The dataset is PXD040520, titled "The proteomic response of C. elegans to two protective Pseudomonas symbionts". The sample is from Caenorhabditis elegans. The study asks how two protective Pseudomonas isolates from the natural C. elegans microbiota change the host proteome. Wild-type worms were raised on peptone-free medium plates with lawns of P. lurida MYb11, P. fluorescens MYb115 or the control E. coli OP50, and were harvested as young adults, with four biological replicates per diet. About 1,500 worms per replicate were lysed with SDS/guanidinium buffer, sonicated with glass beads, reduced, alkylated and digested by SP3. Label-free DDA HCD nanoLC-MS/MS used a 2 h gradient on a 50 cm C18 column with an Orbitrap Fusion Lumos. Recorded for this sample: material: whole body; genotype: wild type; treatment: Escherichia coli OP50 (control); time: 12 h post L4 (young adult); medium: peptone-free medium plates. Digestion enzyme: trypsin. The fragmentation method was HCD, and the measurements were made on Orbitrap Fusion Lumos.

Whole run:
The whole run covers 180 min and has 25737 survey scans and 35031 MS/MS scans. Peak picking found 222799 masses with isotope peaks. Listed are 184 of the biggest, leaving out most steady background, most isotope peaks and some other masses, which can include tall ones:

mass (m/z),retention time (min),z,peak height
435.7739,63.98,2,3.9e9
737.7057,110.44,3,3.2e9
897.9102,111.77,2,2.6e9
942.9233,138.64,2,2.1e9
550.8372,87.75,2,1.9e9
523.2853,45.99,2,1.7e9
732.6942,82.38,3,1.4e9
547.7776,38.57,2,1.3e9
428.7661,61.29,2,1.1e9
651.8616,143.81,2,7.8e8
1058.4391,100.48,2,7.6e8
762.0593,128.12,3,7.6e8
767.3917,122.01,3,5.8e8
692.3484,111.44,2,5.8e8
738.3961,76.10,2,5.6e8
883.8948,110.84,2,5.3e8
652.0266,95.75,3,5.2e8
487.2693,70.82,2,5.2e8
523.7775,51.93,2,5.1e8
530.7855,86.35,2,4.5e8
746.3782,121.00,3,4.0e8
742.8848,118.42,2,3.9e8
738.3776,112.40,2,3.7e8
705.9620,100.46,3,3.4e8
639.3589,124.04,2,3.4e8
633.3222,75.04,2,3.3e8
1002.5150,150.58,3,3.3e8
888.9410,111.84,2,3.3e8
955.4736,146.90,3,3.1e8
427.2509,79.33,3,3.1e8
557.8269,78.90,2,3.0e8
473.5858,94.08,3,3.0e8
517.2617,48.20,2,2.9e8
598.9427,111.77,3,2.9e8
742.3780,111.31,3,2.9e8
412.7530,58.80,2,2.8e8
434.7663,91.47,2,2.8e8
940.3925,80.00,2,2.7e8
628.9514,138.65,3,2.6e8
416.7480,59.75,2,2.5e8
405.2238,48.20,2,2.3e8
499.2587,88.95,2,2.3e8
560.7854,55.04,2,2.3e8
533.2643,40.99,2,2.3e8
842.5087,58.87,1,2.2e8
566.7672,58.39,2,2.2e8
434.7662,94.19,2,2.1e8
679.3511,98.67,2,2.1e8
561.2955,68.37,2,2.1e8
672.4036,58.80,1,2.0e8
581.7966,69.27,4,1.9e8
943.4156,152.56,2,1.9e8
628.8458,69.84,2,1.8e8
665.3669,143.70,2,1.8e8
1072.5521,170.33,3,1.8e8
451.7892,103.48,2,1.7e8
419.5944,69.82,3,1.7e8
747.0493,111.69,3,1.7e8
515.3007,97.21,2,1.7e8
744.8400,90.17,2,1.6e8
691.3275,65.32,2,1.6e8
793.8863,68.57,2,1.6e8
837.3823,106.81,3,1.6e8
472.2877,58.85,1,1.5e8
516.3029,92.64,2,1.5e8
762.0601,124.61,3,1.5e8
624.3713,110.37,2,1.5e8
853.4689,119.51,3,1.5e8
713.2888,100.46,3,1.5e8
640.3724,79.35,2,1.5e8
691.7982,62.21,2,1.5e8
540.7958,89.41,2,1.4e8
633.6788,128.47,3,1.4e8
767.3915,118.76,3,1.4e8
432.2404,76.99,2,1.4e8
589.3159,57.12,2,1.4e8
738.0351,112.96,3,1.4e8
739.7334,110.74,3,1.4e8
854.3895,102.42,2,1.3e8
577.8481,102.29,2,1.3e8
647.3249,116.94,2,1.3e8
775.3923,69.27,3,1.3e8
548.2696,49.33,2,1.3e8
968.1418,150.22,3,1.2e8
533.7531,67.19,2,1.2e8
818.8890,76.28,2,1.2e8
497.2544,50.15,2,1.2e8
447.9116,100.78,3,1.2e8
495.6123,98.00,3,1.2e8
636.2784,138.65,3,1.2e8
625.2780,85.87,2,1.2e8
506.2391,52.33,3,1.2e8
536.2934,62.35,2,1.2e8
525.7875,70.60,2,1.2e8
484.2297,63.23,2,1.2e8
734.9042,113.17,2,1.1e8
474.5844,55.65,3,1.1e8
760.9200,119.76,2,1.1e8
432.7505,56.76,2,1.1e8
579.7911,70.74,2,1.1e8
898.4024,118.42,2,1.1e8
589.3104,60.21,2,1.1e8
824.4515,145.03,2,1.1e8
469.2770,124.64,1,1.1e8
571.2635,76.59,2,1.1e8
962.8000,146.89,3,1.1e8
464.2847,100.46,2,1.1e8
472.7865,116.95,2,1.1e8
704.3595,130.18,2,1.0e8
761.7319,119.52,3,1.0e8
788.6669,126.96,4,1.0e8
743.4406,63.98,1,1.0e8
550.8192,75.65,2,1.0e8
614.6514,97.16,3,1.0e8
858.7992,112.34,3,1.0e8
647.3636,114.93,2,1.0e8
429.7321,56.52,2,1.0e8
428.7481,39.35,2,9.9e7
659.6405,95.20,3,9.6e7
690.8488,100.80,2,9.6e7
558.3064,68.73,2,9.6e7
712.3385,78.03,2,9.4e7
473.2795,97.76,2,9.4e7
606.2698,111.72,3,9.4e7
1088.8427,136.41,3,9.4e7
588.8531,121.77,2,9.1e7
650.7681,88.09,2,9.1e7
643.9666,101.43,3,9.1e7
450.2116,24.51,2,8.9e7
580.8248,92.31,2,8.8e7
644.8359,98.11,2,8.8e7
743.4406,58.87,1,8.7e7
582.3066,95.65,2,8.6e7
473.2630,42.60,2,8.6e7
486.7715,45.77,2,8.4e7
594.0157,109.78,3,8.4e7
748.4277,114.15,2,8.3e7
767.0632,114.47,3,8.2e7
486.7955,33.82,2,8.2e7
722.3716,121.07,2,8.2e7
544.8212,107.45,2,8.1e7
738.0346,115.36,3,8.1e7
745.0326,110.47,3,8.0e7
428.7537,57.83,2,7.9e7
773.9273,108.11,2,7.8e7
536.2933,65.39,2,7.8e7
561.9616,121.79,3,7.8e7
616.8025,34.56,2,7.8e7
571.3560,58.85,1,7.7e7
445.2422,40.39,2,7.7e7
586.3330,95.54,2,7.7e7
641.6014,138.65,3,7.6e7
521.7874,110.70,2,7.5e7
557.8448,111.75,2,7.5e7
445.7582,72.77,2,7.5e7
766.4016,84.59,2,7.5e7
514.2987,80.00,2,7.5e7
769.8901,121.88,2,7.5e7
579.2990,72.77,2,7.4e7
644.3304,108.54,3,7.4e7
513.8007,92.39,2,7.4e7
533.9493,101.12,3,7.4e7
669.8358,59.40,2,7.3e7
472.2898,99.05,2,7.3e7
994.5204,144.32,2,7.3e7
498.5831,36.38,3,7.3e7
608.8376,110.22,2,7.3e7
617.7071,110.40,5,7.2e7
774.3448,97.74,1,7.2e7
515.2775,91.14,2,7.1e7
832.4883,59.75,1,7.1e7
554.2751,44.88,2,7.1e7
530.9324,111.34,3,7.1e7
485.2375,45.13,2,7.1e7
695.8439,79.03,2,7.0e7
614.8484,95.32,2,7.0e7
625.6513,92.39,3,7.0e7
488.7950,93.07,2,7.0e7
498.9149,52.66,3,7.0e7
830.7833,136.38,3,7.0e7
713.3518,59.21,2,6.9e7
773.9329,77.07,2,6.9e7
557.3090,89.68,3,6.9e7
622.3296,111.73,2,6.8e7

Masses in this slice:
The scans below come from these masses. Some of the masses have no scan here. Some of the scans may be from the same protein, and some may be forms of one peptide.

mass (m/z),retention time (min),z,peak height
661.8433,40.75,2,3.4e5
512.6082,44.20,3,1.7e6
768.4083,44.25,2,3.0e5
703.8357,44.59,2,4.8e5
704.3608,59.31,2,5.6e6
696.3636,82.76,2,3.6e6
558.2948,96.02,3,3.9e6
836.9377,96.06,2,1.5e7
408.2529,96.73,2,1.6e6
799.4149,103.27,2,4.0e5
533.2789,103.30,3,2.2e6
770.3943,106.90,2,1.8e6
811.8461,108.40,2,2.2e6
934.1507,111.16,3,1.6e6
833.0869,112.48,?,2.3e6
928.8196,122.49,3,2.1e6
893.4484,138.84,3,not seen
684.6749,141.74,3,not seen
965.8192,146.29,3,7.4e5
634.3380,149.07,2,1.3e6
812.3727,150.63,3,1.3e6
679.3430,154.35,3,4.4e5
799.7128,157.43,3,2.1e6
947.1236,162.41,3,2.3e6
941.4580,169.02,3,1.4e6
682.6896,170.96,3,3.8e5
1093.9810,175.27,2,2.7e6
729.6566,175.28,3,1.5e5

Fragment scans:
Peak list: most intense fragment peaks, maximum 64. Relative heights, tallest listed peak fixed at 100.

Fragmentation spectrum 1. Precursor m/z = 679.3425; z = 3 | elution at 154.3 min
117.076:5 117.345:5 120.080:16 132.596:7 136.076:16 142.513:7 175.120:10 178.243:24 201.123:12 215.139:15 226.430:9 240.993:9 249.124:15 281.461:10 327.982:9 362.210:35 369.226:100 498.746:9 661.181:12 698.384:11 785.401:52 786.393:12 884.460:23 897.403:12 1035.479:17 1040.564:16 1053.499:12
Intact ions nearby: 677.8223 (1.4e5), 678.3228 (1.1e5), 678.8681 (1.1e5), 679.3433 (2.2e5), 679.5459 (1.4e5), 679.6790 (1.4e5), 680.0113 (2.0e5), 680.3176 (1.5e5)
Ranked matches:
1. YEQDITFVGVVGMLDPPR, very likely
Assignments:
117.076 5 ?
117.345 5 ?
120.080 16 immonium F
132.596 7 ?
136.076 16 immonium Y
142.513 7 ?
175.120 10 y1
178.243 24 ?
201.123 12 ?
215.139 15 int(IT)
226.430 9 ?
240.993 9 ?
249.124 15 int(TF)
281.461 10 ?
327.982 9 ?
362.210 35 int(ITF)
369.226 100 y3
498.746 9 ?
661.181 12 ?
698.384 11 ?
785.401 52 y7
786.393 12 ?
884.460 23 ?
897.403 12 b7
1035.479 17 b9-H2O
1040.564 16 y10
1053.499 12 b9

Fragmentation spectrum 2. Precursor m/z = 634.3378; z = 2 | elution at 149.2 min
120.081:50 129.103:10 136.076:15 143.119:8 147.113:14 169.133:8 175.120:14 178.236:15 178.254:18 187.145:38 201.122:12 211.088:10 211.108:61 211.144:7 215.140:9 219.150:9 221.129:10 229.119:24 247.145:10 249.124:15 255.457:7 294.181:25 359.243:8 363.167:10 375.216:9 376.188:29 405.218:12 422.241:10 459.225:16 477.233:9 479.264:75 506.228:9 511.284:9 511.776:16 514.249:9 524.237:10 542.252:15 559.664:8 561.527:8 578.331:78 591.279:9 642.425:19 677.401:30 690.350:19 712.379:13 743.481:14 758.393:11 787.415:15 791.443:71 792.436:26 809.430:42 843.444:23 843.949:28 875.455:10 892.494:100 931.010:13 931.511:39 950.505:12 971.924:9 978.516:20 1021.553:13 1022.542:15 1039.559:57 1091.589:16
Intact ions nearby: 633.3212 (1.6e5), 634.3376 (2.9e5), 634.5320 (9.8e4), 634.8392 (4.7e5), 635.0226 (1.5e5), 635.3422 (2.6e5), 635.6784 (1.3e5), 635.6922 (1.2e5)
Ranked matches:
1. [Acetyl]-SVFTNVVGGAFK, near certain
Assignments:
120.081 50 immonium F
129.103 10 y1-H2O
136.076 15 ?
143.119 8 ?
147.113 14 y1
169.133 8 ?
175.120 14 ?
178.236 15 ?
178.254 18 ?
187.145 38 ?
201.122 12 a2
211.088 10 ?
211.108 61 b2-H2O
211.144 7 ?
215.140 9 ?
219.150 9 int(VF-CO)
221.129 10 int(FT-CO)
229.119 24 b2
247.145 10 int(VF)
249.124 15 int(FT)
255.457 7 ?
294.181 25 y2
359.243 8 ?
363.167 10 int(FTN)
375.216 9 ?
376.188 29 b3
405.218 12 y4-NH3
422.241 10 y4
459.225 16 b4-H2O
477.233 9 b4
479.264 75 y5
506.228 9 ?
511.284 9 y10-H2O^2
511.776 16 y10-NH3^2
514.249 9 ?
524.237 10 ?
542.252 15 ?
559.664 8 ?
561.527 8 ?
578.331 78 y6
591.279 9 b5
642.425 19 ?
677.401 30 y7
690.350 19 b6
712.379 13 ?
743.481 14 ?
758.393 11 ?
787.415 15 ?
791.443 71 y8
792.436 26 ?
809.430 42 ?
843.444 23 ?
843.949 28 ?
875.455 10 y9-NH3
892.494 100 y9
931.010 13 ?
931.511 39 ?
950.505 12 ?
971.924 9 ?
978.516 20 ?
1021.553 13 y10-H2O
1022.542 15 y10-NH3
1039.559 57 y10
1091.589 16 ?

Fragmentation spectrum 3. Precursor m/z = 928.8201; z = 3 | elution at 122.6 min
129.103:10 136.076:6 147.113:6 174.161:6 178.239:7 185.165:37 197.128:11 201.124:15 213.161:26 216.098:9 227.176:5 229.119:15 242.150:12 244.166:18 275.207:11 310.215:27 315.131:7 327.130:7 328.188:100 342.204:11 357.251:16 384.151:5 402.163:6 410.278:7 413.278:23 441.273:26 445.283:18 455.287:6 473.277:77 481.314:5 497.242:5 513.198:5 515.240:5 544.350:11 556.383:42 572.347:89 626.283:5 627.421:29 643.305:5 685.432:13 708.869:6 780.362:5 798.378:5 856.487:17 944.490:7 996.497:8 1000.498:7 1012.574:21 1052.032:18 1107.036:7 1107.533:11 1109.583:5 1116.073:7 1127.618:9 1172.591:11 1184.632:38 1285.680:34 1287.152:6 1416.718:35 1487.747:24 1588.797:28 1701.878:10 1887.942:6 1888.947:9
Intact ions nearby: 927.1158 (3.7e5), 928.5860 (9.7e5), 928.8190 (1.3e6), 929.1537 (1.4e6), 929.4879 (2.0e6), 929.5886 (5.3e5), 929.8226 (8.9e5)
Ranked matches:
1. IVDILQSQGEITAMTGDGVNDAPALKK, near certain
Assignments:
129.103 10 y1-H2O
136.076 6 ?
147.113 6 y1
174.161 6 ?
178.239 7 ?
185.165 37 a2
197.128 11 ?
201.124 15 int(DI-CO)
213.161 26 b2
216.098 9 int(QS)
227.176 5 int(IL)
229.119 15 int(DI)
242.150 12 int(LQ)
244.166 18 ?
275.207 11 y2
310.215 27 ?
315.131 7 int(QGE)
327.130 7 ?
328.188 100 b3
342.204 11 int(DIL)
357.251 16 ?
384.151 5 ?
402.163 6 int(SQGE)
410.278 7 int(PALK)
413.278 23 a4
441.273 26 b4
445.283 18 ?
455.287 6 ?
473.277 77 ?
481.314 5 ?
497.242 5 ?
513.198 5 ?
515.240 5 ?
544.350 11 ?
556.383 42 y5
572.347 89 ?
626.283 5 ?
627.421 29 y6
643.305 5 ?
685.432 13 ?
708.869 6 y14^2
780.362 5 ?
798.378 5 ?
856.487 17 y8
944.490 7 y19^2
996.497 8 ?
1000.498 7 ?
1012.574 21 y10
1052.032 18 y21^2
1107.036 7 y22-H2O^2
1107.533 11 y22-NH3^2
1109.583 5 y11-H2O
1116.073 7 y22^2
1127.618 9 y11
1172.591 11 y23^2
1184.632 38 y12
1285.680 34 y13
1287.152 6 ?
1416.718 35 y14
1487.747 24 y15
1588.797 28 y16
1701.878 10 y17
1887.942 6 y19
1888.947 9 y19 13C

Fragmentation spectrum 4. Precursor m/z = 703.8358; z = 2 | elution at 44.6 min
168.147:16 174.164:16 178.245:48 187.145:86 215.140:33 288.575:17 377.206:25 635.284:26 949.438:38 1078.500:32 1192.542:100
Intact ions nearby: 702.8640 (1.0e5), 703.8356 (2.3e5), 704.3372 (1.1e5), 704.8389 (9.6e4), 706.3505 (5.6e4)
Ranked matches:
1. TLNENTVEETEK, very likely
Assignments:
168.147 16 ?
174.164 16 ?
178.245 48 ?
187.145 86 a2
215.140 33 b2
288.575 17 ?
377.206 25 y3
635.284 26 y5
949.438 38 y8
1078.500 32 y9
1192.542 100 y10

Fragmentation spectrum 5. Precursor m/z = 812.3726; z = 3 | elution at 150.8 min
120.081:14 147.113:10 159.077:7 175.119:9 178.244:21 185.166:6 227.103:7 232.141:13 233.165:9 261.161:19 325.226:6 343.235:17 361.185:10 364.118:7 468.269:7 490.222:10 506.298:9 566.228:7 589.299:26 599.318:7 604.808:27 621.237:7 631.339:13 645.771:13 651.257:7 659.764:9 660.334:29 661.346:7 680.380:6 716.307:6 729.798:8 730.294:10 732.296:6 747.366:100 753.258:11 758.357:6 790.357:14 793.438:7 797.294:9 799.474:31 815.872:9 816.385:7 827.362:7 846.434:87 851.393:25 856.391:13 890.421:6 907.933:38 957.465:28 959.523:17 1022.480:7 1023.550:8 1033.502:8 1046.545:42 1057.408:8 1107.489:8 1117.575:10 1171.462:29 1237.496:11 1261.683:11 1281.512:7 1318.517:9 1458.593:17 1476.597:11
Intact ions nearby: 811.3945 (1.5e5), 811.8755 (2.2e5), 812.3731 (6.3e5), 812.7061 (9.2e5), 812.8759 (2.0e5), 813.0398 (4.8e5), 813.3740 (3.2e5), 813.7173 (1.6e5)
Ranked matches:
1. SASEM[Oxidation]VLADDNFASIVSAVEEGR plus a sodium ion in place of a proton (+21.982 Da), site not determined, very likely
Assignments:
120.081 14 immonium F
147.113 10 ?
159.077 7 b2
175.119 9 y1
178.244 21 ?
185.166 6 ?
227.103 7 ?
232.141 13 y2
233.165 9 ?
261.161 19 ?
325.226 6 ?
343.235 17 ?
361.185 10 y3
364.118 7 int(SEM[Oxidation])
468.269 7 ?
490.222 10 y4
506.298 9 ?
566.228 7 ?
589.299 26 y5
599.318 7 ?
604.808 27 ?
621.237 7 ?
631.339 13 ?
645.771 13 ?
651.257 7 ?
659.764 9 ?
660.334 29 y6
661.346 7 ?
680.380 6 ?
716.307 6 ?
729.798 8 ?
730.294 10 ?
732.296 6 ?
747.366 100 y7
753.258 11 ?
758.357 6 ?
790.357 14 ?
793.438 7 ?
797.294 9 ?
799.474 31 ?
815.872 9 y15^2
816.385 7 ?
827.362 7 ?
846.434 87 y8
851.393 25 y16^2
856.391 13 ?
890.421 6 ?
907.933 38 y17^2
957.465 28 y18^2
959.523 17 y9
1022.480 7 y19-NH3^2
1023.550 8 ?
1033.502 8 ?
1046.545 42 y10
1057.408 8 b10
1107.489 8 ?
1117.575 10 y11
1171.462 29 b11
1237.496 11 ?
1261.683 11 ?
1281.512 7 ?
1318.517 9 b12
1458.593 17 b14-H2O
1476.597 11 b14

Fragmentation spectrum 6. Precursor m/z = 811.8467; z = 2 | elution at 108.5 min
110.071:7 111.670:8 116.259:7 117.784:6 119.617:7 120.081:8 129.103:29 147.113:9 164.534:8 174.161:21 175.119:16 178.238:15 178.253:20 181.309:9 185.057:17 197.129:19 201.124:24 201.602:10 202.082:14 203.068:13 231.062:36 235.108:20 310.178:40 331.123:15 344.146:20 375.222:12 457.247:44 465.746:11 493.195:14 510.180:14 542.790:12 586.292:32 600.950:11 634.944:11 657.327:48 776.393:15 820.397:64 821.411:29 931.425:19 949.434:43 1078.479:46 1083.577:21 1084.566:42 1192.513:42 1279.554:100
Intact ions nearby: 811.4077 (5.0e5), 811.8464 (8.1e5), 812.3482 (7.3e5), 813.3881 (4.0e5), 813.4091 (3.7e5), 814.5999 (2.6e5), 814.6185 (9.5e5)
Ranked matches: unassigned

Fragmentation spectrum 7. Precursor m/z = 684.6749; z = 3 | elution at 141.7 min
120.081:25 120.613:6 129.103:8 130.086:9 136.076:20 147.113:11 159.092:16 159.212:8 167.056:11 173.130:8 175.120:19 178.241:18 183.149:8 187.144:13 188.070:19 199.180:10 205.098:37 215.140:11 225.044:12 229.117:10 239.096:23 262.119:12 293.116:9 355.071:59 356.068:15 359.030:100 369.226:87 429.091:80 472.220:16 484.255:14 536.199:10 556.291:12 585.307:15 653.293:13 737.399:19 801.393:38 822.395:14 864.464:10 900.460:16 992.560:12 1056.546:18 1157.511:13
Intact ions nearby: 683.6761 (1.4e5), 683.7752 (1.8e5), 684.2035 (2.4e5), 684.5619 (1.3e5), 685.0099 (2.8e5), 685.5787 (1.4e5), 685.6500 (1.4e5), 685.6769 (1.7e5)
Relative to scan 1, the neutral mass is about 16.00 Da heavier. Recurring here: scan 1's y1 and y3. Shifted by that mass: that scan's y7 to 801.393, y10 to 1056.546.
Ranked matches:
1. YEQDITFVGVVGM[Oxidation]LDPPR, very likely
Assignments:
120.081 25 immonium F
120.613 6 ?
129.103 8 ?
130.086 9 ?
136.076 20 immonium Y
147.113 11 ?
159.092 16 ?
159.212 8 ?
167.056 11 ?
173.130 8 ?
175.120 19 y1
178.241 18 ?
183.149 8 ?
187.144 13 ?
188.070 19 ?
199.180 10 ?
205.098 37 ?
215.140 11 ?
225.044 12 ?
229.117 10 ?
239.096 23 ?
262.119 12 ?
293.116 9 b2
355.071 59 ?
356.068 15 ?
359.030 100 ?
369.226 87 y3
429.091 80 ?
472.220 16 ?
484.255 14 y4
536.199 10 b4
556.291 12 ?
585.307 15 ?
653.293 13 ?
737.399 19 y7-CH4SO
801.393 38 y7
822.395 14 ?
864.464 10 ?
900.460 16 y8
992.560 12 y10-CH4SO
1056.546 18 y10
1157.511 13 ?

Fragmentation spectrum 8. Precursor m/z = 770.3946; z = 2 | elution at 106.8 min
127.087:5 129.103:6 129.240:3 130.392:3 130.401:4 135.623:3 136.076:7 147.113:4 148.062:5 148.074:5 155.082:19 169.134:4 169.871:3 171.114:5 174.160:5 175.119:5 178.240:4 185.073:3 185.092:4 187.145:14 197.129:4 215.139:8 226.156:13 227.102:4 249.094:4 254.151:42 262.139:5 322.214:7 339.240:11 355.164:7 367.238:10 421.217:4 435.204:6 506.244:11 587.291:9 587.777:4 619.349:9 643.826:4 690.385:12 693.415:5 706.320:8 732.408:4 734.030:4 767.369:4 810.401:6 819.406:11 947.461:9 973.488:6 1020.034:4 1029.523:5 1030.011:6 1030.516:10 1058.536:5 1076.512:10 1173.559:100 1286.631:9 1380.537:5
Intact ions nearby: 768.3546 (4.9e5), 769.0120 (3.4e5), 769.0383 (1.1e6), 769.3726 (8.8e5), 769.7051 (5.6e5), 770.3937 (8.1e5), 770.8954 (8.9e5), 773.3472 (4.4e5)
Ranked matches:
1. GPVLPEQLAEAAGC[Carbamidomethyl]K, near certain
Assignments:
127.087 5 a2
129.103 6 y1-H2O
129.240 3 ?
130.392 3 ?
130.401 4 ?
135.623 3 ?
136.076 7 ?
147.113 4 y1
148.062 5 ?
148.074 5 ?
155.082 19 b2
169.134 4 int(PV-CO)
169.871 3 ?
171.114 5 ?
174.160 5 ?
175.119 5 ?
178.240 4 ?
185.073 3 ?
185.092 4 ?
187.145 14 ?
197.129 4 int(PV)
215.139 8 ?
226.156 13 a3
227.102 4 int(PE)
249.094 4 ?
254.151 42 b3
262.139 5 ?
322.214 7 ?
339.240 11 a4
355.164 7 int(PEQ)
367.238 10 b4
421.217 4 ?
435.204 6 y4
506.244 11 y5
587.291 9 y11^2
587.777 4 ?
619.349 9 ?
643.826 4 y12^2
690.385 12 ?
693.415 5 ?
706.320 8 y7
732.408 4 ?
734.030 4 ?
767.369 4 ?
810.401 6 ?
819.406 11 y8
947.461 9 y9
973.488 6 ?
1020.034 4 ?
1029.523 5 ?
1030.011 6 ?
1030.516 10 ?
1058.536 5 ?
1076.512 10 y10
1173.559 100 y11
1286.631 9 y12
1380.537 5 ?

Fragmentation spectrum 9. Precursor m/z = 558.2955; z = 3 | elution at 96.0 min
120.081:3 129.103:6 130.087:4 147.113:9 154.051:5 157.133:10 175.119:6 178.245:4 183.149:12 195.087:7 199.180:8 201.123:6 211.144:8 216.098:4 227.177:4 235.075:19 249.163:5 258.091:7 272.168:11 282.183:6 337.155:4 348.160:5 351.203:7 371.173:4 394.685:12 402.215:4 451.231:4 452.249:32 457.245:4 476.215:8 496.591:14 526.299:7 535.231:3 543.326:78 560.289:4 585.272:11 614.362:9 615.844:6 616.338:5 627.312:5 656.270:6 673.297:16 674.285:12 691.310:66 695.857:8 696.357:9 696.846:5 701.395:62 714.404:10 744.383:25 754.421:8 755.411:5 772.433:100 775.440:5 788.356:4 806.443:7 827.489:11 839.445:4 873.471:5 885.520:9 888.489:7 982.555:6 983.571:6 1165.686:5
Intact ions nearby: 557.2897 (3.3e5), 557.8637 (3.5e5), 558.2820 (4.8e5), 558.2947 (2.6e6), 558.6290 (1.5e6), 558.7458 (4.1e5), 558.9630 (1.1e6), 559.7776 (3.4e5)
Ranked matches:
1. SM[Oxidation]LGATNPLASAPGTIR, near certain
Assignments:
120.081 3 ?
129.103 6 ?
130.087 4 ?
147.113 9 ?
154.051 5 ?
157.133 10 ?
175.119 6 y1
178.245 4 ?
183.149 12 int(PL-CO)
195.087 7 ?
199.180 8 ?
201.123 6 ?
211.144 8 int(PL)
216.098 4 int(TN)
227.177 4 ?
235.075 19 b2
249.163 5 ?
258.091 7 ?
272.168 11 y5^2
282.183 6 int(PLA)
337.155 4 ?
348.160 5 b3
351.203 7 y7^2
371.173 4 ?
394.685 12 ?
402.215 4 ?
451.231 4 ?
452.249 32 ?
457.245 4 ?
476.215 8 b5
496.591 14 ?
526.299 7 y5-NH3
535.231 3 ?
543.326 78 y5
560.289 4 ?
585.272 11 ?
614.362 9 y6
615.844 6 ?
616.338 5 ?
627.312 5 b7-CH4SO
656.270 6 ?
673.297 16 b7-H2O
674.285 12 b7-NH3
691.310 66 b7
695.857 8 ?
696.357 9 ?
696.846 5 ?
701.395 62 y7
714.404 10 ?
744.383 25 ?
754.421 8 y8-H2O
755.411 5 y8-NH3
772.433 100 y8
775.440 5 ?
788.356 4 b8
806.443 7 ?
827.489 11 ?
839.445 4 ?
873.471 5 ?
885.520 9 y9
888.489 7 ?
982.555 6 ?
983.571 6 ?
1165.686 5 ?

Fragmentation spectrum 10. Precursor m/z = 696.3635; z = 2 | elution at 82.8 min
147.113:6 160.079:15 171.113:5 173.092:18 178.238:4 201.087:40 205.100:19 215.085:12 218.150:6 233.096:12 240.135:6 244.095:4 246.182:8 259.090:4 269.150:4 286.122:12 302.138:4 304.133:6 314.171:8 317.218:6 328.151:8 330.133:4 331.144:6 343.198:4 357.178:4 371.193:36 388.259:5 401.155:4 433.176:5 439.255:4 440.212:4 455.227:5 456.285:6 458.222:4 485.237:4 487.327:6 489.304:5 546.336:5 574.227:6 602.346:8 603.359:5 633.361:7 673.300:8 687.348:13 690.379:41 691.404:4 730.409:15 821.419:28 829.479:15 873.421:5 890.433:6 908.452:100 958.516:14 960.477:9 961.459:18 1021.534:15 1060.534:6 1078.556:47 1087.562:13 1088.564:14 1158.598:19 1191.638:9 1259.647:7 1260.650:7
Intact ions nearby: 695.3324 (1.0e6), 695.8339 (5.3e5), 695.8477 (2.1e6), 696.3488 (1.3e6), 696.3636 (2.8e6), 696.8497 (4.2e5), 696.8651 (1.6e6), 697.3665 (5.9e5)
Ranked matches:
1. AEIGISMGSGTAVAK, near certain
Assignments:
147.113 6 y1
160.079 15 ?
171.113 5 int(IG)
173.092 18 a2
178.238 4 ?
201.087 40 b2
205.100 19 ?
215.085 12 ?
218.150 6 y2
233.096 12 ?
240.135 6 ?
244.095 4 ?
246.182 8 ?
259.090 4 ?
269.150 4 ?
286.122 12 ?
302.138 4 ?
304.133 6 ?
314.171 8 b3
317.218 6 y3
328.151 8 ?
330.133 4 ?
331.144 6 ?
343.198 4 a4
357.178 4 ?
371.193 36 b4
388.259 5 y4
401.155 4 ?
433.176 5 ?
439.255 4 ?
440.212 4 ?
455.227 5 ?
456.285 6 ?
458.222 4 ?
485.237 4 ?
487.327 6 ?
489.304 5 y5
546.336 5 ?
574.227 6 ?
602.346 8 ?
603.359 5 ?
633.361 7 y7
673.300 8 ?
687.348 13 ?
690.379 41 y8
691.404 4 ?
730.409 15 ?
821.419 28 y9
829.479 15 ?
873.421 5 ?
890.433 6 y10-H2O
908.452 100 y10
958.516 14 ?
960.477 9 ?
961.459 18 ?
1021.534 15 y11
1060.534 6 ?
1078.556 47 y12
1087.562 13 ?
1088.564 14 ?
1158.598 19 ?
1191.638 9 y13
1259.647 7 ?
1260.650 7 ?
Probably co-isolated: MTAEEVQDQIVK [z=2] - 233.096 b2, 246.182 y2, 304.133 b3, 433.176 b4, 487.327 y4, 730.409 y6, 829.479 y7, 958.516 y8, 1087.562 y9, 1158.598 y10, 1259.647 y11

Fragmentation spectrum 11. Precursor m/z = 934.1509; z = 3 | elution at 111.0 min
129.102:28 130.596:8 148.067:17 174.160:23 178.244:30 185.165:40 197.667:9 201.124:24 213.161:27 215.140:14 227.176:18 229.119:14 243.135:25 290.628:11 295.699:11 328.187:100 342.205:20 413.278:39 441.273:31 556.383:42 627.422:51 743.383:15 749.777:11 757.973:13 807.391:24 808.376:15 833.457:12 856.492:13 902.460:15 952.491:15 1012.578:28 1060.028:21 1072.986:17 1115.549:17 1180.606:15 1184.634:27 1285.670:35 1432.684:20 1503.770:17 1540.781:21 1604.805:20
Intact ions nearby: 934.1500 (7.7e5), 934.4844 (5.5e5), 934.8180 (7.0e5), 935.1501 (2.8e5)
Relative to scan 3, this peptide measures about 15.99 Da heavier. The peaks in common include scan 3's b3, b4, y5, y6, y8, y10, y12 and y13. Moved by the same mass, divided by the ion's charge: scan 3's y15 to 1503.770, y16 to 1604.805, y19^2 to 952.491, y21^2 to 1060.028, y23^2 to 1180.606.
Ranked matches:
1. IVDILQSQGEITAM[Oxidation]TGDGVNDAPALKK, near certain
Assignments:
129.102 28 y1-H2O
130.596 8 ?
148.067 17 ?
174.160 23 ?
178.244 30 ?
185.165 40 a2
197.667 9 ?
201.124 24 int(DI-CO)
213.161 27 b2
215.140 14 int(IT)
227.176 18 int(IL)
229.119 14 int(DI)
243.135 25 int(EI)
290.628 11 ?
295.699 11 ?
328.187 100 b3
342.205 20 int(DIL)
413.278 39 a4
441.273 31 b4
556.383 42 y5
627.422 51 y6
743.383 15 y15-H2O^2
749.777 11 ?
757.973 13 ?
807.391 24 ?
808.376 15 ?
833.457 12 ?
856.492 13 y8
902.460 15 ?
952.491 15 y19^2
1012.578 28 y10
1060.028 21 y21^2
1072.986 17 ?
1115.549 17 y22-NH3^2
1180.606 15 y23^2
1184.634 27 y12
1285.670 35 y13
1432.684 20 ?
1503.770 17 y15
1540.781 21 ?
1604.805 20 y16

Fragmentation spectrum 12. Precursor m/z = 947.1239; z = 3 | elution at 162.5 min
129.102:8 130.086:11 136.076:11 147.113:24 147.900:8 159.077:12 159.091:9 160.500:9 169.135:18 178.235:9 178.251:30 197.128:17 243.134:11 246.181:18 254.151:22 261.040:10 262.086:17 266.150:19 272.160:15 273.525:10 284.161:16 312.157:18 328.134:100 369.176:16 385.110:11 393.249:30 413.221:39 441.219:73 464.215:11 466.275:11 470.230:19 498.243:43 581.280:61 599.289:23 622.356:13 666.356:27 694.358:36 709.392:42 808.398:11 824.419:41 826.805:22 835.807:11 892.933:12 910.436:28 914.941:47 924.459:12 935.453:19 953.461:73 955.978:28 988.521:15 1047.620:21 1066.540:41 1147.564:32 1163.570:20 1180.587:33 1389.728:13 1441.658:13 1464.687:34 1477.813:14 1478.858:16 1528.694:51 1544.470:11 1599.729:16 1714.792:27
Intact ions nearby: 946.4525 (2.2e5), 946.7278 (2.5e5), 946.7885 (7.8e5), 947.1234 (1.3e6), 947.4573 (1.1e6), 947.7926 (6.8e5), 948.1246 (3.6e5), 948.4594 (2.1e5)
Ranked matches:
1. C[Carbamidomethyl]LALGTIDTPVSVSNMNLEDSTQFVK, very likely
Assignments:
129.102 8 y1-H2O
130.086 11 y1-NH3
136.076 11 ?
147.113 24 y1
147.900 8 ?
159.077 12 ?
159.091 9 ?
160.500 9 ?
169.135 18 ?
178.235 9 ?
178.251 30 ?
197.128 17 y3^2
243.134 11 ?
246.181 18 y2
254.151 22 int(LGT-H2O)
261.040 10 ?
262.086 17 ?
266.150 19 int(PVS-H2O)
272.160 15 int(LGT)
273.525 10 ?
284.161 16 int(PVS)
312.157 18 ?
328.134 100 ?
369.176 16 ?
385.110 11 ?
393.249 30 y3
413.221 39 ?
441.219 73 ?
464.215 11 int(STQF)
466.275 11 ?
470.230 19 ?
498.243 43 ?
581.280 61 ?
599.289 23 ?
622.356 13 y5
666.356 27 ?
694.358 36 ?
709.392 42 y6
808.398 11 ?
824.419 41 y7
826.805 22 ?
835.807 11 ?
892.933 12 ?
910.436 28 ?
914.941 47 ?
924.459 12 ?
935.453 19 y8-H2O
953.461 73 y8
955.978 28 ?
988.521 15 ?
1047.620 21 ?
1066.540 41 y9
1147.564 32 ?
1163.570 20 y10-NH3
1180.587 33 y10
1389.728 13 ?
1441.658 13 ?
1464.687 34 ?
1477.813 14 ?
1478.858 16 ?
1528.694 51 ?
1544.470 11 ?
1599.729 16 ?
1714.792 27 ?

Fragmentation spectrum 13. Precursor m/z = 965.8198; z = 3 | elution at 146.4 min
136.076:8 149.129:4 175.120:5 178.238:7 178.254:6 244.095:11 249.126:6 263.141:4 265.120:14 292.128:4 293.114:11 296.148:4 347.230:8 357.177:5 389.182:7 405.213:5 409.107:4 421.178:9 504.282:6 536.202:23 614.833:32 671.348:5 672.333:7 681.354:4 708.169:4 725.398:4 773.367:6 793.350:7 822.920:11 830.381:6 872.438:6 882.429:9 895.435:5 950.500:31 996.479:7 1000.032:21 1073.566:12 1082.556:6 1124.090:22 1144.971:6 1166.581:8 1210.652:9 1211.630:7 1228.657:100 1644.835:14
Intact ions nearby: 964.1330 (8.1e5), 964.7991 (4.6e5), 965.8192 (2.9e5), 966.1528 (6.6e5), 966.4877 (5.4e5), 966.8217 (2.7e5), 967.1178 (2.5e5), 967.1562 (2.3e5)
Against scan 7, the neutral mass is about 843.43 Da heavier. Recurring here: scan 7's b2 and b4. Moved by the same mass: scan 7's y7 to 1644.835 (y15 here).
Ranked matches:
1. YEQDITFVGVVGMLDPPRTEVSDSIK, very likely
Assignments:
136.076 8 immonium Y
149.129 4 ?
175.120 5 ?
178.238 7 ?
178.254 6 ?
244.095 11 int(QD)
249.126 6 int(TF)
263.141 4 ?
265.120 14 a2
292.128 4 ?
293.114 11 b2
296.148 4 ?
347.230 8 y3
357.177 5 int(QDI)
389.182 7 ?
405.213 5 int(TFVG)
409.107 4 ?
421.178 9 b3
504.282 6 ?
536.202 23 b4
614.833 32 y11^2
671.348 5 ?
672.333 7 ?
681.354 4 ?
708.169 4 ?
725.398 4 ?
773.367 6 ?
793.350 7 ?
822.920 11 y15^2
830.381 6 ?
872.438 6 ?
882.429 9 ?
895.435 5 ?
950.500 31 y18^2
996.479 7 b8
1000.032 21 y19^2
1073.566 12 y20^2
1082.556 6 ?
1124.090 22 y21^2
1144.971 6 ?
1166.581 8 ?
1210.652 9 y11-H2O
1211.630 7 y11-NH3
1228.657 100 y11
1644.835 14 y15

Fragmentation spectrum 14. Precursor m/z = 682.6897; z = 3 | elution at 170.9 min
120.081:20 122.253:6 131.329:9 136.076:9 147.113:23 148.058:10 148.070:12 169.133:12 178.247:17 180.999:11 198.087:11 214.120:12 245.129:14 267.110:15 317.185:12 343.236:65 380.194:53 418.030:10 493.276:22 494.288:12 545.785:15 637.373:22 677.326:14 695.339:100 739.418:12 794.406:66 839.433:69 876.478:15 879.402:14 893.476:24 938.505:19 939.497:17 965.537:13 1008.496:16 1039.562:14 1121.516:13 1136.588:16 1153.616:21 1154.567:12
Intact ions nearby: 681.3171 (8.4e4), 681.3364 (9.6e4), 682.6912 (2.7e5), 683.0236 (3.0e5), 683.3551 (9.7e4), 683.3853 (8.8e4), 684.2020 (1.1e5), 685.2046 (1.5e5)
Ranked matches:
1. [Acetyl]-SHIISDVVNTVSDFFPVK, near certain
Assignments:
120.081 20 immonium F
122.253 6 ?
131.329 9 ?
136.076 9 ?
147.113 23 y1
148.058 10 ?
148.070 12 ?
169.133 12 ?
178.247 17 ?
180.999 11 ?
198.087 11 ?
214.120 12 int(VN)
245.129 14 int(FP)
267.110 15 b2
317.185 12 ?
343.236 65 y3
380.194 53 b3
418.030 10 ?
493.276 22 b4
494.288 12 ?
545.785 15 b10-H2O^2
637.373 22 y5
677.326 14 b6-H2O
695.339 100 b6
739.418 12 ?
794.406 66 b7
839.433 69 y7
876.478 15 ?
879.402 14 ?
893.476 24 b8
938.505 19 y8
939.497 17 ?
965.537 13 ?
1008.496 16 ?
1039.562 14 ?
1121.516 13 ?
1136.588 16 ?
1153.616 21 ?
1154.567 12 ?

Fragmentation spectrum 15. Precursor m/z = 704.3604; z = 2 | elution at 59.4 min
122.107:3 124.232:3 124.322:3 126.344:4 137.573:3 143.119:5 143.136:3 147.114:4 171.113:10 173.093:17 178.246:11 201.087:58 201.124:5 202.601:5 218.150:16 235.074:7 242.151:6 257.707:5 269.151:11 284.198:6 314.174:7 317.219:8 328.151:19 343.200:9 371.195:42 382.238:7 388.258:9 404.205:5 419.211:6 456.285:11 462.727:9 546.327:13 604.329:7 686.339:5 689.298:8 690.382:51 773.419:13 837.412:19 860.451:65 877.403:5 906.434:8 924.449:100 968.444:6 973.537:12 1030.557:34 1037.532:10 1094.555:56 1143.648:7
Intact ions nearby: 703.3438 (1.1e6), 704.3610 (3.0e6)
Compared with scan 10, this peptide measures about 15.99 Da heavier. Recurring here: scan 10's b2, b3, b4, y1, y2, y3, y4 and y8. Shifted by that mass: that scan's y9 to 837.412, y10 to 924.449, y11 to 1037.532, y12 to 1094.555.
Ranked matches:
1. AEIGISM[Oxidation]GSGTAVAK, near certain
Assignments:
122.107 3 ?
124.232 3 ?
124.322 3 ?
126.344 4 ?
137.573 3 ?
143.119 5 int(IG-CO)
143.136 3 ?
147.114 4 y1
171.113 10 int(IG)
173.093 17 a2
178.246 11 ?
201.087 58 b2
201.124 5 y2-NH3
202.601 5 ?
218.150 16 y2
235.074 7 int(SM[Oxidation])
242.151 6 int(AVA)
257.707 5 ?
269.151 11 ?
284.198 6 int(IGI)
314.174 7 b3
317.219 8 y3
328.151 19 ?
343.200 9 a4
371.195 42 b4
382.238 7 ?
388.258 9 y4
404.205 5 ?
419.211 6 y9^2
456.285 11 ?
462.727 9 y10^2
546.327 13 y6
604.329 7 y13^2
686.339 5 ?
689.298 8 ?
690.382 51 y8
773.419 13 y9-CH4SO
837.412 19 y9
860.451 65 y10-CH4SO
877.403 5 ?
906.434 8 y10-H2O
924.449 100 y10
968.444 6 ?
973.537 12 y11-CH4SO
1030.557 34 y12-CH4SO
1037.532 10 y11
1094.555 56 y12
1143.648 7 y13-CH4SO

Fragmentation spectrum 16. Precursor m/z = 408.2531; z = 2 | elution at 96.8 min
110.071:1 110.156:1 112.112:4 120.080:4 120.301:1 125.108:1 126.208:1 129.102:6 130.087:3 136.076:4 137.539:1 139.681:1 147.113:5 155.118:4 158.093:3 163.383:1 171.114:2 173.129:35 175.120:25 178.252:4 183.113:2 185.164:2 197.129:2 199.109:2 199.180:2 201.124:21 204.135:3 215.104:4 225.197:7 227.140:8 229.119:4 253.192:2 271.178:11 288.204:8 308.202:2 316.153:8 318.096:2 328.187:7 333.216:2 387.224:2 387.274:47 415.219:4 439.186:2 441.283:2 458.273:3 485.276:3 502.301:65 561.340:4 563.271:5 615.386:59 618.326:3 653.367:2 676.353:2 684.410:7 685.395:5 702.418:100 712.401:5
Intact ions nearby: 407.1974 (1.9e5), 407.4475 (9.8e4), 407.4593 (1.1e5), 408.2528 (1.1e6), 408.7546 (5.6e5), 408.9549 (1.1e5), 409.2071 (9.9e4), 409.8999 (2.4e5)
Ranked matches:
1. LSIDVLR, toss-up
2. LSLDVLR, toss-up
The sequence fits with Ile and with Leu.
Assignments under the best match:
110.071 1 ?
110.156 1 ?
112.112 4 ?
120.080 4 ?
120.301 1 ?
125.108 1 ?
126.208 1 ?
129.102 6 ?
130.087 3 ?
136.076 4 ?
137.539 1 ?
139.681 1 ?
147.113 5 ?
155.118 4 ?
158.093 3 y1-NH3
163.383 1 ?
171.114 2 ?
173.129 35 a2
175.120 25 y1
178.252 4 ?
183.113 2 b2-H2O
185.164 2 ?
197.129 2 ?
199.109 2 ?
199.180 2 ?
201.124 21 b2
204.135 3 ?
215.104 4 int(DV)
225.197 7 ?
227.140 8 ?
229.119 4 int(ID)
253.192 2 ?
271.178 11 y2-NH3
288.204 8 y2
308.202 2 ?
316.153 8 int(SID)
318.096 2 ?
328.187 7 int(IDV)
333.216 2 ?
387.224 2 ?
387.274 47 y3
415.219 4 int(SIDV)
439.186 2 ?
441.283 2 ?
458.273 3 ?
485.276 3 y4-NH3
502.301 65 y4
561.340 4 ?
563.271 5 ?
615.386 59 y5
618.326 3 ?
653.367 2 ?
676.353 2 ?
684.410 7 y6-H2O
685.395 5 y6-NH3
702.418 100 y6
712.401 5 ?

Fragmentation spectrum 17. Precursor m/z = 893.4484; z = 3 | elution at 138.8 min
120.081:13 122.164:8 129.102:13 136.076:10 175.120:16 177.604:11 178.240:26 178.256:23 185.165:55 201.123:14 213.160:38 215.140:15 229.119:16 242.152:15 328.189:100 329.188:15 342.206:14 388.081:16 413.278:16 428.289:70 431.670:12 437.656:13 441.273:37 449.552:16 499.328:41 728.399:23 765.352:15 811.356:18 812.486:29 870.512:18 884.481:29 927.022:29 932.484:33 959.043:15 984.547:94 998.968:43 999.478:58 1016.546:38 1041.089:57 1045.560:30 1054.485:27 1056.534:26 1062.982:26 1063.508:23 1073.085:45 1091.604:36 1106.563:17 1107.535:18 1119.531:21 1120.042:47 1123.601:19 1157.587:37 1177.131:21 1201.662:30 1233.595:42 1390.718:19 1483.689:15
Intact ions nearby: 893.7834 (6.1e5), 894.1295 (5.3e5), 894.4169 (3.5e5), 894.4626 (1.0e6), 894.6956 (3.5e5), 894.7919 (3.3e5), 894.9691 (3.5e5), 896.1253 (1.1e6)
Ranked matches:
1. IVDILQSQGEITAMTGDGVNDAPALK + a sodium ion in place of a proton (+21.982 Da) (site open), toss-up
Assignments:
120.081 13 ?
122.164 8 ?
129.102 13 y1-H2O
136.076 10 ?
175.120 16 ?
177.604 11 ?
178.240 26 ?
178.256 23 ?
185.165 55 a2
201.123 14 ?
213.160 38 b2
215.140 15 ?
229.119 16 ?
242.152 15 ?
328.189 100 b3
329.188 15 ?
342.206 14 int(DIL)
388.081 16 ?
413.278 16 a4
428.289 70 y4
431.670 12 ?
437.656 13 ?
441.273 37 b4
449.552 16 ?
499.328 41 y5
728.399 23 y7
765.352 15 ?
811.356 18 ?
812.486 29 ?
870.512 18 ?
884.481 29 y9
927.022 29 ?
932.484 33 ?
959.043 15 ?
984.547 94 ?
998.968 43 y20^2
999.478 58 y20^2 13C
1016.546 38 ?
1041.089 57 ?
1045.560 30 ?
1054.485 27 y21-NH3^2
1056.534 26 y11
1062.982 26 y21^2
1063.508 23 ?
1073.085 45 ?
1091.604 36 ?
1106.563 17 ?
1107.535 18 ?
1119.531 21 y22^2
1120.042 47 y22^2 13C
1123.601 19 ?
1157.587 37 y12
1177.131 21 ?
1201.662 30 ?
1233.595 42 y24^2
1390.718 19 b13
1483.689 15 ?

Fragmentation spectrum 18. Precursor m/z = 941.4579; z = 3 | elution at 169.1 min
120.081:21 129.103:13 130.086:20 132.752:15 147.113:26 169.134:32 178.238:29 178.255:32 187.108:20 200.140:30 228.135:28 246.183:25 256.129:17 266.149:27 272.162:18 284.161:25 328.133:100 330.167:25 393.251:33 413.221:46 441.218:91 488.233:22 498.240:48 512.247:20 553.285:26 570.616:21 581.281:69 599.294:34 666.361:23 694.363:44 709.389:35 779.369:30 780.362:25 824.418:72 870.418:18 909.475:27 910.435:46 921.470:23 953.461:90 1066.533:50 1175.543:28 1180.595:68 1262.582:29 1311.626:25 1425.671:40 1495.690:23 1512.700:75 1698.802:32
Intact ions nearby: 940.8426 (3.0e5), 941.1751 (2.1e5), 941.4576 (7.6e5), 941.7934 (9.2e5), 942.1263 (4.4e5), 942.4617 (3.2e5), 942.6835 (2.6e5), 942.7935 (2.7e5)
Relative to scan 12, the neutral mass is about 17.00 Da lighter. Shared peaks include that scan's y1, y2, y3, y6, y7, y8 and y10.
Ranked matches:
1. C[Pyro-carbamidomethyl]LALGTIDTPVSVSNMNLEDSTQFVK, likely
Assignments:
120.081 21 immonium F
129.103 13 y1-H2O
130.086 20 y1-NH3
132.752 15 ?
147.113 26 y1
169.134 32 ?
178.238 29 ?
178.255 32 ?
187.108 20 int(VS)
200.140 30 int(NL-CO)
228.135 28 int(NL)
246.183 25 y2
256.129 17 ?
266.149 27 int(PVS-H2O)
272.162 18 int(LGT)
284.161 25 int(PVS)
328.133 100 b3
330.167 25 int(TID)
393.251 33 y3
413.221 46 a4
441.218 91 b4
488.233 22 ?
498.240 48 b5
512.247 20 ?
553.285 26 ?
570.616 21 ?
581.281 69 b6-H2O
599.294 34 ?
666.361 23 ?
694.363 44 b7-H2O
709.389 35 y6
779.369 30 ?
780.362 25 ?
824.418 72 y7
870.418 18 ?
909.475 27 ?
910.435 46 b9-H2O
921.470 23 ?
953.461 90 y8
1066.533 50 ?
1175.543 28 ?
1180.595 68 y10
1262.582 29 ?
1311.626 25 y11
1425.671 40 y12
1495.690 23 y13-NH3
1512.700 75 y13
1698.802 32 y15

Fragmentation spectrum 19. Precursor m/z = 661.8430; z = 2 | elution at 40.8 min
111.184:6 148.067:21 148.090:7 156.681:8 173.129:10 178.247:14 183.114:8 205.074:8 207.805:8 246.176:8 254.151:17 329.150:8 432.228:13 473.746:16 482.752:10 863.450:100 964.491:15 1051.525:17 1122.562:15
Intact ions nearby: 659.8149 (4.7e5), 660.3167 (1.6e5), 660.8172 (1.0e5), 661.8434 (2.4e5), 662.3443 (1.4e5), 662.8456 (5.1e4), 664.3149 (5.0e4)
Ranked matches:
1. LSASTPSASSTSVK, very likely
Assignments:
111.184 6 ?
148.067 21 ?
148.090 7 ?
156.681 8 ?
173.129 10 a2
178.247 14 ?
183.114 8 b2-H2O
205.074 8 ?
207.805 8 ?
246.176 8 y2
254.151 17 b3-H2O
329.150 8 ?
432.228 13 y9^2
473.746 16 y10-H2O^2
482.752 10 y10^2
863.450 100 y9
964.491 15 y10
1051.525 17 y11
1122.562 15 y12

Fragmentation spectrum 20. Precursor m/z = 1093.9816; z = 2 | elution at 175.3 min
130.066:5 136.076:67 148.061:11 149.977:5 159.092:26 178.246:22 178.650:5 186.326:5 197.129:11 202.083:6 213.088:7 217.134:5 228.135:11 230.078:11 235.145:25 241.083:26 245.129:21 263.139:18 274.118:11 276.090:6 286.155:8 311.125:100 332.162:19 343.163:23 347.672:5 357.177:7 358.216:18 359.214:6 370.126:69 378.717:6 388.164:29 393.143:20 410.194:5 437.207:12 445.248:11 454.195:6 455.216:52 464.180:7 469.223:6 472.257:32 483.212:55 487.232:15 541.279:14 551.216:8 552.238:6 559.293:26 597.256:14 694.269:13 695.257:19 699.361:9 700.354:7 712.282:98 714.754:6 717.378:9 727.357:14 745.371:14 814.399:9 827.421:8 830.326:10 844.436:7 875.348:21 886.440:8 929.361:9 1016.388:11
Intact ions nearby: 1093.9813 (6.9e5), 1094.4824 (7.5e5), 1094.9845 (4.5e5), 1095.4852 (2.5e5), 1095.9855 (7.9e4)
Ranked matches:
1. [Gln->pyro-Glu]-QEEINDYASPFINSWVYE, near certain
Assignments:
130.066 5 ?
136.076 67 immonium Y
148.061 11 y1
149.977 5 ?
159.092 26 immonium W
178.246 22 ?
178.650 5 ?
186.326 5 ?
197.129 11 ?
202.083 6 int(NS)
213.088 7 a2
217.134 5 int(PF-CO)
228.135 11 int(IN)
230.078 11 int(ND)
235.145 25 int(VY-CO)
241.083 26 b2
245.129 21 int(PF)
263.139 18 int(VY)
274.118 11 int(SW)
276.090 6 ?
286.155 8 int(WV)
311.125 100 y2
332.162 19 int(SPF)
343.163 23 int(IND)
347.672 5 ?
357.177 7 int(EIN)
358.216 18 int(PFI)
359.214 6 ?
370.126 69 b3
378.717 6 ?
388.164 29 int(NSW)
393.143 20 int(NDY)
410.194 5 y3
437.207 12 ?
445.248 11 int(SPFI)
454.195 6 ?
455.216 52 a4
464.180 7 int(NDYA)
469.223 6 ?
472.257 32 int(PFIN)
483.212 55 b4
487.232 15 int(NSWV)
541.279 14 ?
551.216 8 ?
552.238 6 ?
559.293 26 int(PFINS)
597.256 14 b5
694.269 13 b6-H2O
695.257 19 b6-NH3
699.361 9 ?
700.354 7 ?
712.282 98 b6
714.754 6 ?
717.378 9 ?
727.357 14 ?
745.371 14 int(PFINSW)
814.399 9 ?
827.421 8 ?
830.326 10 ?
844.436 7 ?
875.348 21 b7
886.440 8 ?
929.361 9 b8-NH3
1016.388 11 b9-NH3

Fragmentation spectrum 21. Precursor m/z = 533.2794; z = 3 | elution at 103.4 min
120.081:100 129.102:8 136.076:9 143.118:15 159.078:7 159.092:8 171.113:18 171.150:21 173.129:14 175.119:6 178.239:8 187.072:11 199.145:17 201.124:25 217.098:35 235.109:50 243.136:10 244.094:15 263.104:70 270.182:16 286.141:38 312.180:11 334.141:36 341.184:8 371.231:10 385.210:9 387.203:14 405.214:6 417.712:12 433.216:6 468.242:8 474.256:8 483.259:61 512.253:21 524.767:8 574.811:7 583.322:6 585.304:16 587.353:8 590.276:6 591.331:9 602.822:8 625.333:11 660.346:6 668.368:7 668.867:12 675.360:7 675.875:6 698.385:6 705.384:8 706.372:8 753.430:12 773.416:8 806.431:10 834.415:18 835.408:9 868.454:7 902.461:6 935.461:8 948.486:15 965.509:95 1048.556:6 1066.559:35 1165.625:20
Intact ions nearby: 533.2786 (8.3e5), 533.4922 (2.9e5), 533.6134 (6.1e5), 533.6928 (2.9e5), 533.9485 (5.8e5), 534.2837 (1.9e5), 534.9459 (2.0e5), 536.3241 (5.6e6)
Ranked matches:
1. FDAVVTPDKLHNEL, near certain
Assignments:
120.081 100 immonium F
129.102 8 ?
136.076 9 ?
143.118 15 int(AV-CO)
159.078 7 int(DA-CO)
159.092 8 ?
171.113 18 int(AV)
171.150 21 int(VV-CO)
173.129 14 int(VT-CO)
175.119 6 ?
178.239 8 ?
187.072 11 int(DA)
199.145 17 int(VV)
201.124 25 int(VT)
217.098 35 ?
235.109 50 a2
243.136 10 y2-H2O
244.094 15 int(NE)
263.104 70 b2
270.182 16 int(AVV)
286.141 38 int(DAV)
312.180 11 ?
334.141 36 b3
341.184 8 int(PDK)
371.231 10 int(AVVT)
385.210 9 int(DAVV)
387.203 14 ?
405.214 6 ?
417.712 12 ?
433.216 6 ?
468.242 8 ?
474.256 8 y8-H2O^2
483.259 61 y8^2
512.253 21 y4
524.767 8 ?
574.811 7 ?
583.322 6 y10^2
585.304 16 ?
587.353 8 ?
590.276 6 ?
591.331 9 int(PDKLH)
602.822 8 ?
625.333 11 y5
660.346 6 b12-H2O^2
668.368 7 y12^2
668.867 12 ?
675.360 7 ?
675.875 6 ?
698.385 6 ?
705.384 8 ?
706.372 8 ?
753.430 12 y6
773.416 8 ?
806.431 10 ?
834.415 18 ?
835.408 9 ?
868.454 7 y7
902.461 6 ?
935.461 8 ?
948.486 15 y8-NH3
965.509 95 y8
1048.556 6 y9-H2O
1066.559 35 y9
1165.625 20 y10

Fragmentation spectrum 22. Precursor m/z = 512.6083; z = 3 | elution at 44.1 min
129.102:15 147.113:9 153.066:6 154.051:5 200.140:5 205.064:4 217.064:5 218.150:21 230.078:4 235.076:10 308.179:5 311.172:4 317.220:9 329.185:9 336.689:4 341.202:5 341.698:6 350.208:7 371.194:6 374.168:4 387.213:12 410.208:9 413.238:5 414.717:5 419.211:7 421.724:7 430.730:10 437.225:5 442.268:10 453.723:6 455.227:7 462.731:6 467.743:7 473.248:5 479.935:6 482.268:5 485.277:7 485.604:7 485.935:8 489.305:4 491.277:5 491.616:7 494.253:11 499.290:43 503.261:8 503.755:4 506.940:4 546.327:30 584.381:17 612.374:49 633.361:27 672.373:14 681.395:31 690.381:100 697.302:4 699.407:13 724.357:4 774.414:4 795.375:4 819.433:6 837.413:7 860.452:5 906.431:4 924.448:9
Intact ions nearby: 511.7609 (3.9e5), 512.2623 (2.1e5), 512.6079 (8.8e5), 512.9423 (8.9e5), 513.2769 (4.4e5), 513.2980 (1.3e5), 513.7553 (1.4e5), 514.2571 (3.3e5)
Relative to scan 15, this peptide measures about 128.10 Da heavier. The peaks in common include that scan's y2, y3, y6, y8, y9, y9^2, y10 and y10^2. Shifted by that mass: scan 15's b2 to 329.185 (b3 here), b3 to 442.268 (b4 here), b4 to 499.290 (b5 here).
Ranked matches:
1. KAEIGISM[Oxidation]GSGTAVAK, near certain
Assignments:
129.102 15 y1-H2O
147.113 9 y1
153.066 6 ?
154.051 5 ?
200.140 5 b2
205.064 4 int(M[Oxidation]G)
217.064 5 int(SM[Oxidation]-H2O)
218.150 21 y2
230.078 4 ?
235.076 10 int(SM[Oxidation])
308.179 5 y7-H2O^2
311.172 4 b3-H2O
317.220 9 y3
329.185 9 b3
336.689 4 y8-H2O^2
341.202 5 b7-H2O^2
341.698 6 b7-NH3^2
350.208 7 b7^2
371.194 6 int(AEIG)
374.168 4 ?
387.213 12 y9-CH4SO^2
410.208 9 y9-H2O^2
413.238 5 int(EIGI)
414.717 5 b8-H2O^2
419.211 7 y9^2
421.724 7 ?
430.730 10 y10-CH4SO^2
437.225 5 ?
442.268 10 b4
453.723 6 y10-H2O^2
455.227 7 ?
462.731 6 y10^2
467.743 7 ?
473.248 5 ?
479.935 6 ?
482.268 5 b5-NH3
485.277 7 ?
485.604 7 ?
485.935 8 ?
489.305 4 y5
491.277 5 precursor-CH4SO^3
491.616 7 precursor-CH4SO^3 13C
494.253 11 ?
499.290 43 b5
503.261 8 ?
503.755 4 ?
506.940 4 precursor-NH3^3
546.327 30 y6
584.381 17 a6
612.374 49 b6
633.361 27 y7
672.373 14 y8-H2O
681.395 31 b7-H2O
690.381 100 y8
697.302 4 ?
699.407 13 b7
724.357 4 ?
774.414 4 ?
795.375 4 ?
819.433 6 ?
837.413 7 y9
860.452 5 y10-CH4SO
906.431 4 y10-H2O
924.448 9 y10

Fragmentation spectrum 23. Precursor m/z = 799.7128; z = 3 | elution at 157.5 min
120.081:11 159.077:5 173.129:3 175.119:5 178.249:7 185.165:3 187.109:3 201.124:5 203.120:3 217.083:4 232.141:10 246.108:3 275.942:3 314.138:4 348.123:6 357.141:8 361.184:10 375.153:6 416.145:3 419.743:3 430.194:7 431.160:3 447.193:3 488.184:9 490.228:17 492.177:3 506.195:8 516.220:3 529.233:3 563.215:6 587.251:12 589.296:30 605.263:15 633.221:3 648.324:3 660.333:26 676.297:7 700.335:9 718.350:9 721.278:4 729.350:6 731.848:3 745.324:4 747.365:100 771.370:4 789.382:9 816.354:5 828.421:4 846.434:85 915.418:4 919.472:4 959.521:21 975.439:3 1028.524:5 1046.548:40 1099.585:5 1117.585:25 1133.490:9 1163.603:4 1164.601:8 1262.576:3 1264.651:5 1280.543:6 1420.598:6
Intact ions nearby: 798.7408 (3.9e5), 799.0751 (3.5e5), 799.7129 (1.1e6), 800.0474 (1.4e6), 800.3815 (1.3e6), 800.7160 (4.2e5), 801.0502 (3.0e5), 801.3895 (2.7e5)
Against scan 5, the neutral mass is about 37.98 Da lighter. The peaks in common include scan 5's y4, y5, y6, y7, y8, y9, y10 and y11. Shifted by that mass: scan 5's b11 to 1133.490, b12 to 1280.543.
Ranked matches:
1. SASEMVLADDNFASIVSAVEEGR, near certain
Assignments:
120.081 11 immonium F
159.077 5 b2
173.129 3 int(SI-CO)
175.119 5 y1
178.249 7 ?
185.165 3 ?
187.109 3 int(VS)
201.124 5 int(SI)
203.120 3 ?
217.083 4 int(SE)
232.141 10 y2
246.108 3 b3
275.942 3 ?
314.138 4 ?
348.123 6 int(SEM)
357.141 8 b4-H2O
361.184 10 y3
375.153 6 b4
416.145 3 int(ADDN)
419.743 3 ?
430.194 7 ?
431.160 3 ?
447.193 3 int(SEMV)
488.184 9 b5-H2O
490.228 17 y4
492.177 3 int(DDNF)
506.195 8 b5
516.220 3 ?
529.233 3 ?
563.215 6 ?
587.251 12 b6-H2O
589.296 30 y5
605.263 15 b6
633.221 3 ?
648.324 3 ?
660.333 26 y6
676.297 7 ?
700.335 9 b7-H2O
718.350 9 b7
721.278 4 ?
729.350 6 y7-H2O
731.848 3 ?
745.324 4 ?
747.365 100 y7
771.370 4 b8-H2O
789.382 9 b8
816.354 5 ?
828.421 4 y8-H2O
846.434 85 y8
915.418 4 ?
919.472 4 ?
959.521 21 y9
975.439 3 ?
1028.524 5 ?
1046.548 40 y10
1099.585 5 y11-H2O
1117.585 25 y11
1133.490 9 b11
1163.603 4 ?
1164.601 8 ?
1262.576 3 ?
1264.651 5 y12
1280.543 6 b12
1420.598 6 b14-H2O

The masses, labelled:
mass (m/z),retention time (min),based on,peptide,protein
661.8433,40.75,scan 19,LSASTPSASSTSVK,Uncharacterized protein (O02155)
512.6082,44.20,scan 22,KAEIGISM[Oxidation]GSGTAVAK,sca-1
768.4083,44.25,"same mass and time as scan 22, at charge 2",KAEIGISM[Oxidation]GSGTAVAK,sca-1
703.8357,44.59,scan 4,TLNENTVEETEK,NADP-dependent oxidoreductase domain-containing protein (Q21274)
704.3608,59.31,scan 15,AEIGISM[Oxidation]GSGTAVAK,sca-1
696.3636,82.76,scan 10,AEIGISMGSGTAVAK,sca-1
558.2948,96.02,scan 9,SM[Oxidation]LGATNPLASAPGTIR,ndk-1
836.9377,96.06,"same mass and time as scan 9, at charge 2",SM[Oxidation]LGATNPLASAPGTIR,ndk-1
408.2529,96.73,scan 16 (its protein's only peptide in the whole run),LSIDVLR (I or L uncertain),acdh-11 (rests on one peptide)
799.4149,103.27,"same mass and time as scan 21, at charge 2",FDAVVTPDKLHNEL,sca-1
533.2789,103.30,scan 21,FDAVVTPDKLHNEL,sca-1
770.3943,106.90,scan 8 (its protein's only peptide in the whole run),GPVLPEQLAEAAGC[Carbamidomethyl]K,rips-1 (rests on one peptide)
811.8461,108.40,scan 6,unknown,-
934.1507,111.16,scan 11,IVDILQSQGEITAM[Oxidation]TGDGVNDAPALKK,sca-1
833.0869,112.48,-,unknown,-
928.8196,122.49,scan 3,IVDILQSQGEITAMTGDGVNDAPALKK,sca-1
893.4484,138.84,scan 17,IVDILQSQGEITAMTGDGVNDAPALK + a sodium ion in place of a proton (+21.982 Da) (site open) (only a guess),"sca-1, if the peptide is right"
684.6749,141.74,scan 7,YEQDITFVGVVGM[Oxidation]LDPPR,sca-1
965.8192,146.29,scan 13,YEQDITFVGVVGMLDPPRTEVSDSIK,sca-1
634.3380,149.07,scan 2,[Acetyl]-SVFTNVVGGAFK,NADP-dependent oxidoreductase domain-containing protein (Q21274)
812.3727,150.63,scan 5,SASEM[Oxidation]VLADDNFASIVSAVEEGR with a sodium ion in place of a proton (+21.982 Da); the site is not settled,sca-1
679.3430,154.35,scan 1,YEQDITFVGVVGMLDPPR,sca-1
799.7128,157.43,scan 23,SASEMVLADDNFASIVSAVEEGR,sca-1
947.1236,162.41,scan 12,C[Carbamidomethyl]LALGTIDTPVSVSNMNLEDSTQFVK,sca-1
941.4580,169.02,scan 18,C[Pyro-carbamidomethyl]LALGTIDTPVSVSNMNLEDSTQFVK (uncertain),"sca-1, if the peptide is right"
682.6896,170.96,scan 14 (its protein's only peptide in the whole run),[Acetyl]-SHIISDVVNTVSDFFPVK,Transmembrane protein 256 homolog (Q9U2Z9) (rests on one peptide)
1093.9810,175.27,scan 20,[Gln->pyro-Glu]-QEEINDYASPFINSWVYE,ndk-1
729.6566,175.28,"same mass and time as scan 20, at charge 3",[Gln->pyro-Glu]-QEEINDYASPFINSWVYE,ndk-1

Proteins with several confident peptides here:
- Scans 1, 3, 5, 7, 10, 11, 12, 13, 15, 21, 22 and 23: 8 peptides of Calcium-transporting ATPase (sca-1, G5EEK8). These scans cover residues 562-613, 688-752 and 1046-1059 of its 1059 residues. Scans 17 and 18 may belong here too.
- Scans 2 and 4: 2 peptides of NADP-dependent oxidoreductase domain-containing protein (CELE_K07C5.2, Q21274). These scans cover residues 2-13 and 89-100 of its 301 residues.
- Scans 9 and 20: 2 peptides of Nucleoside diphosphate kinase (ndk-1, Q93576). These scans cover residues 89-105 and 136-153 of its 153 residues.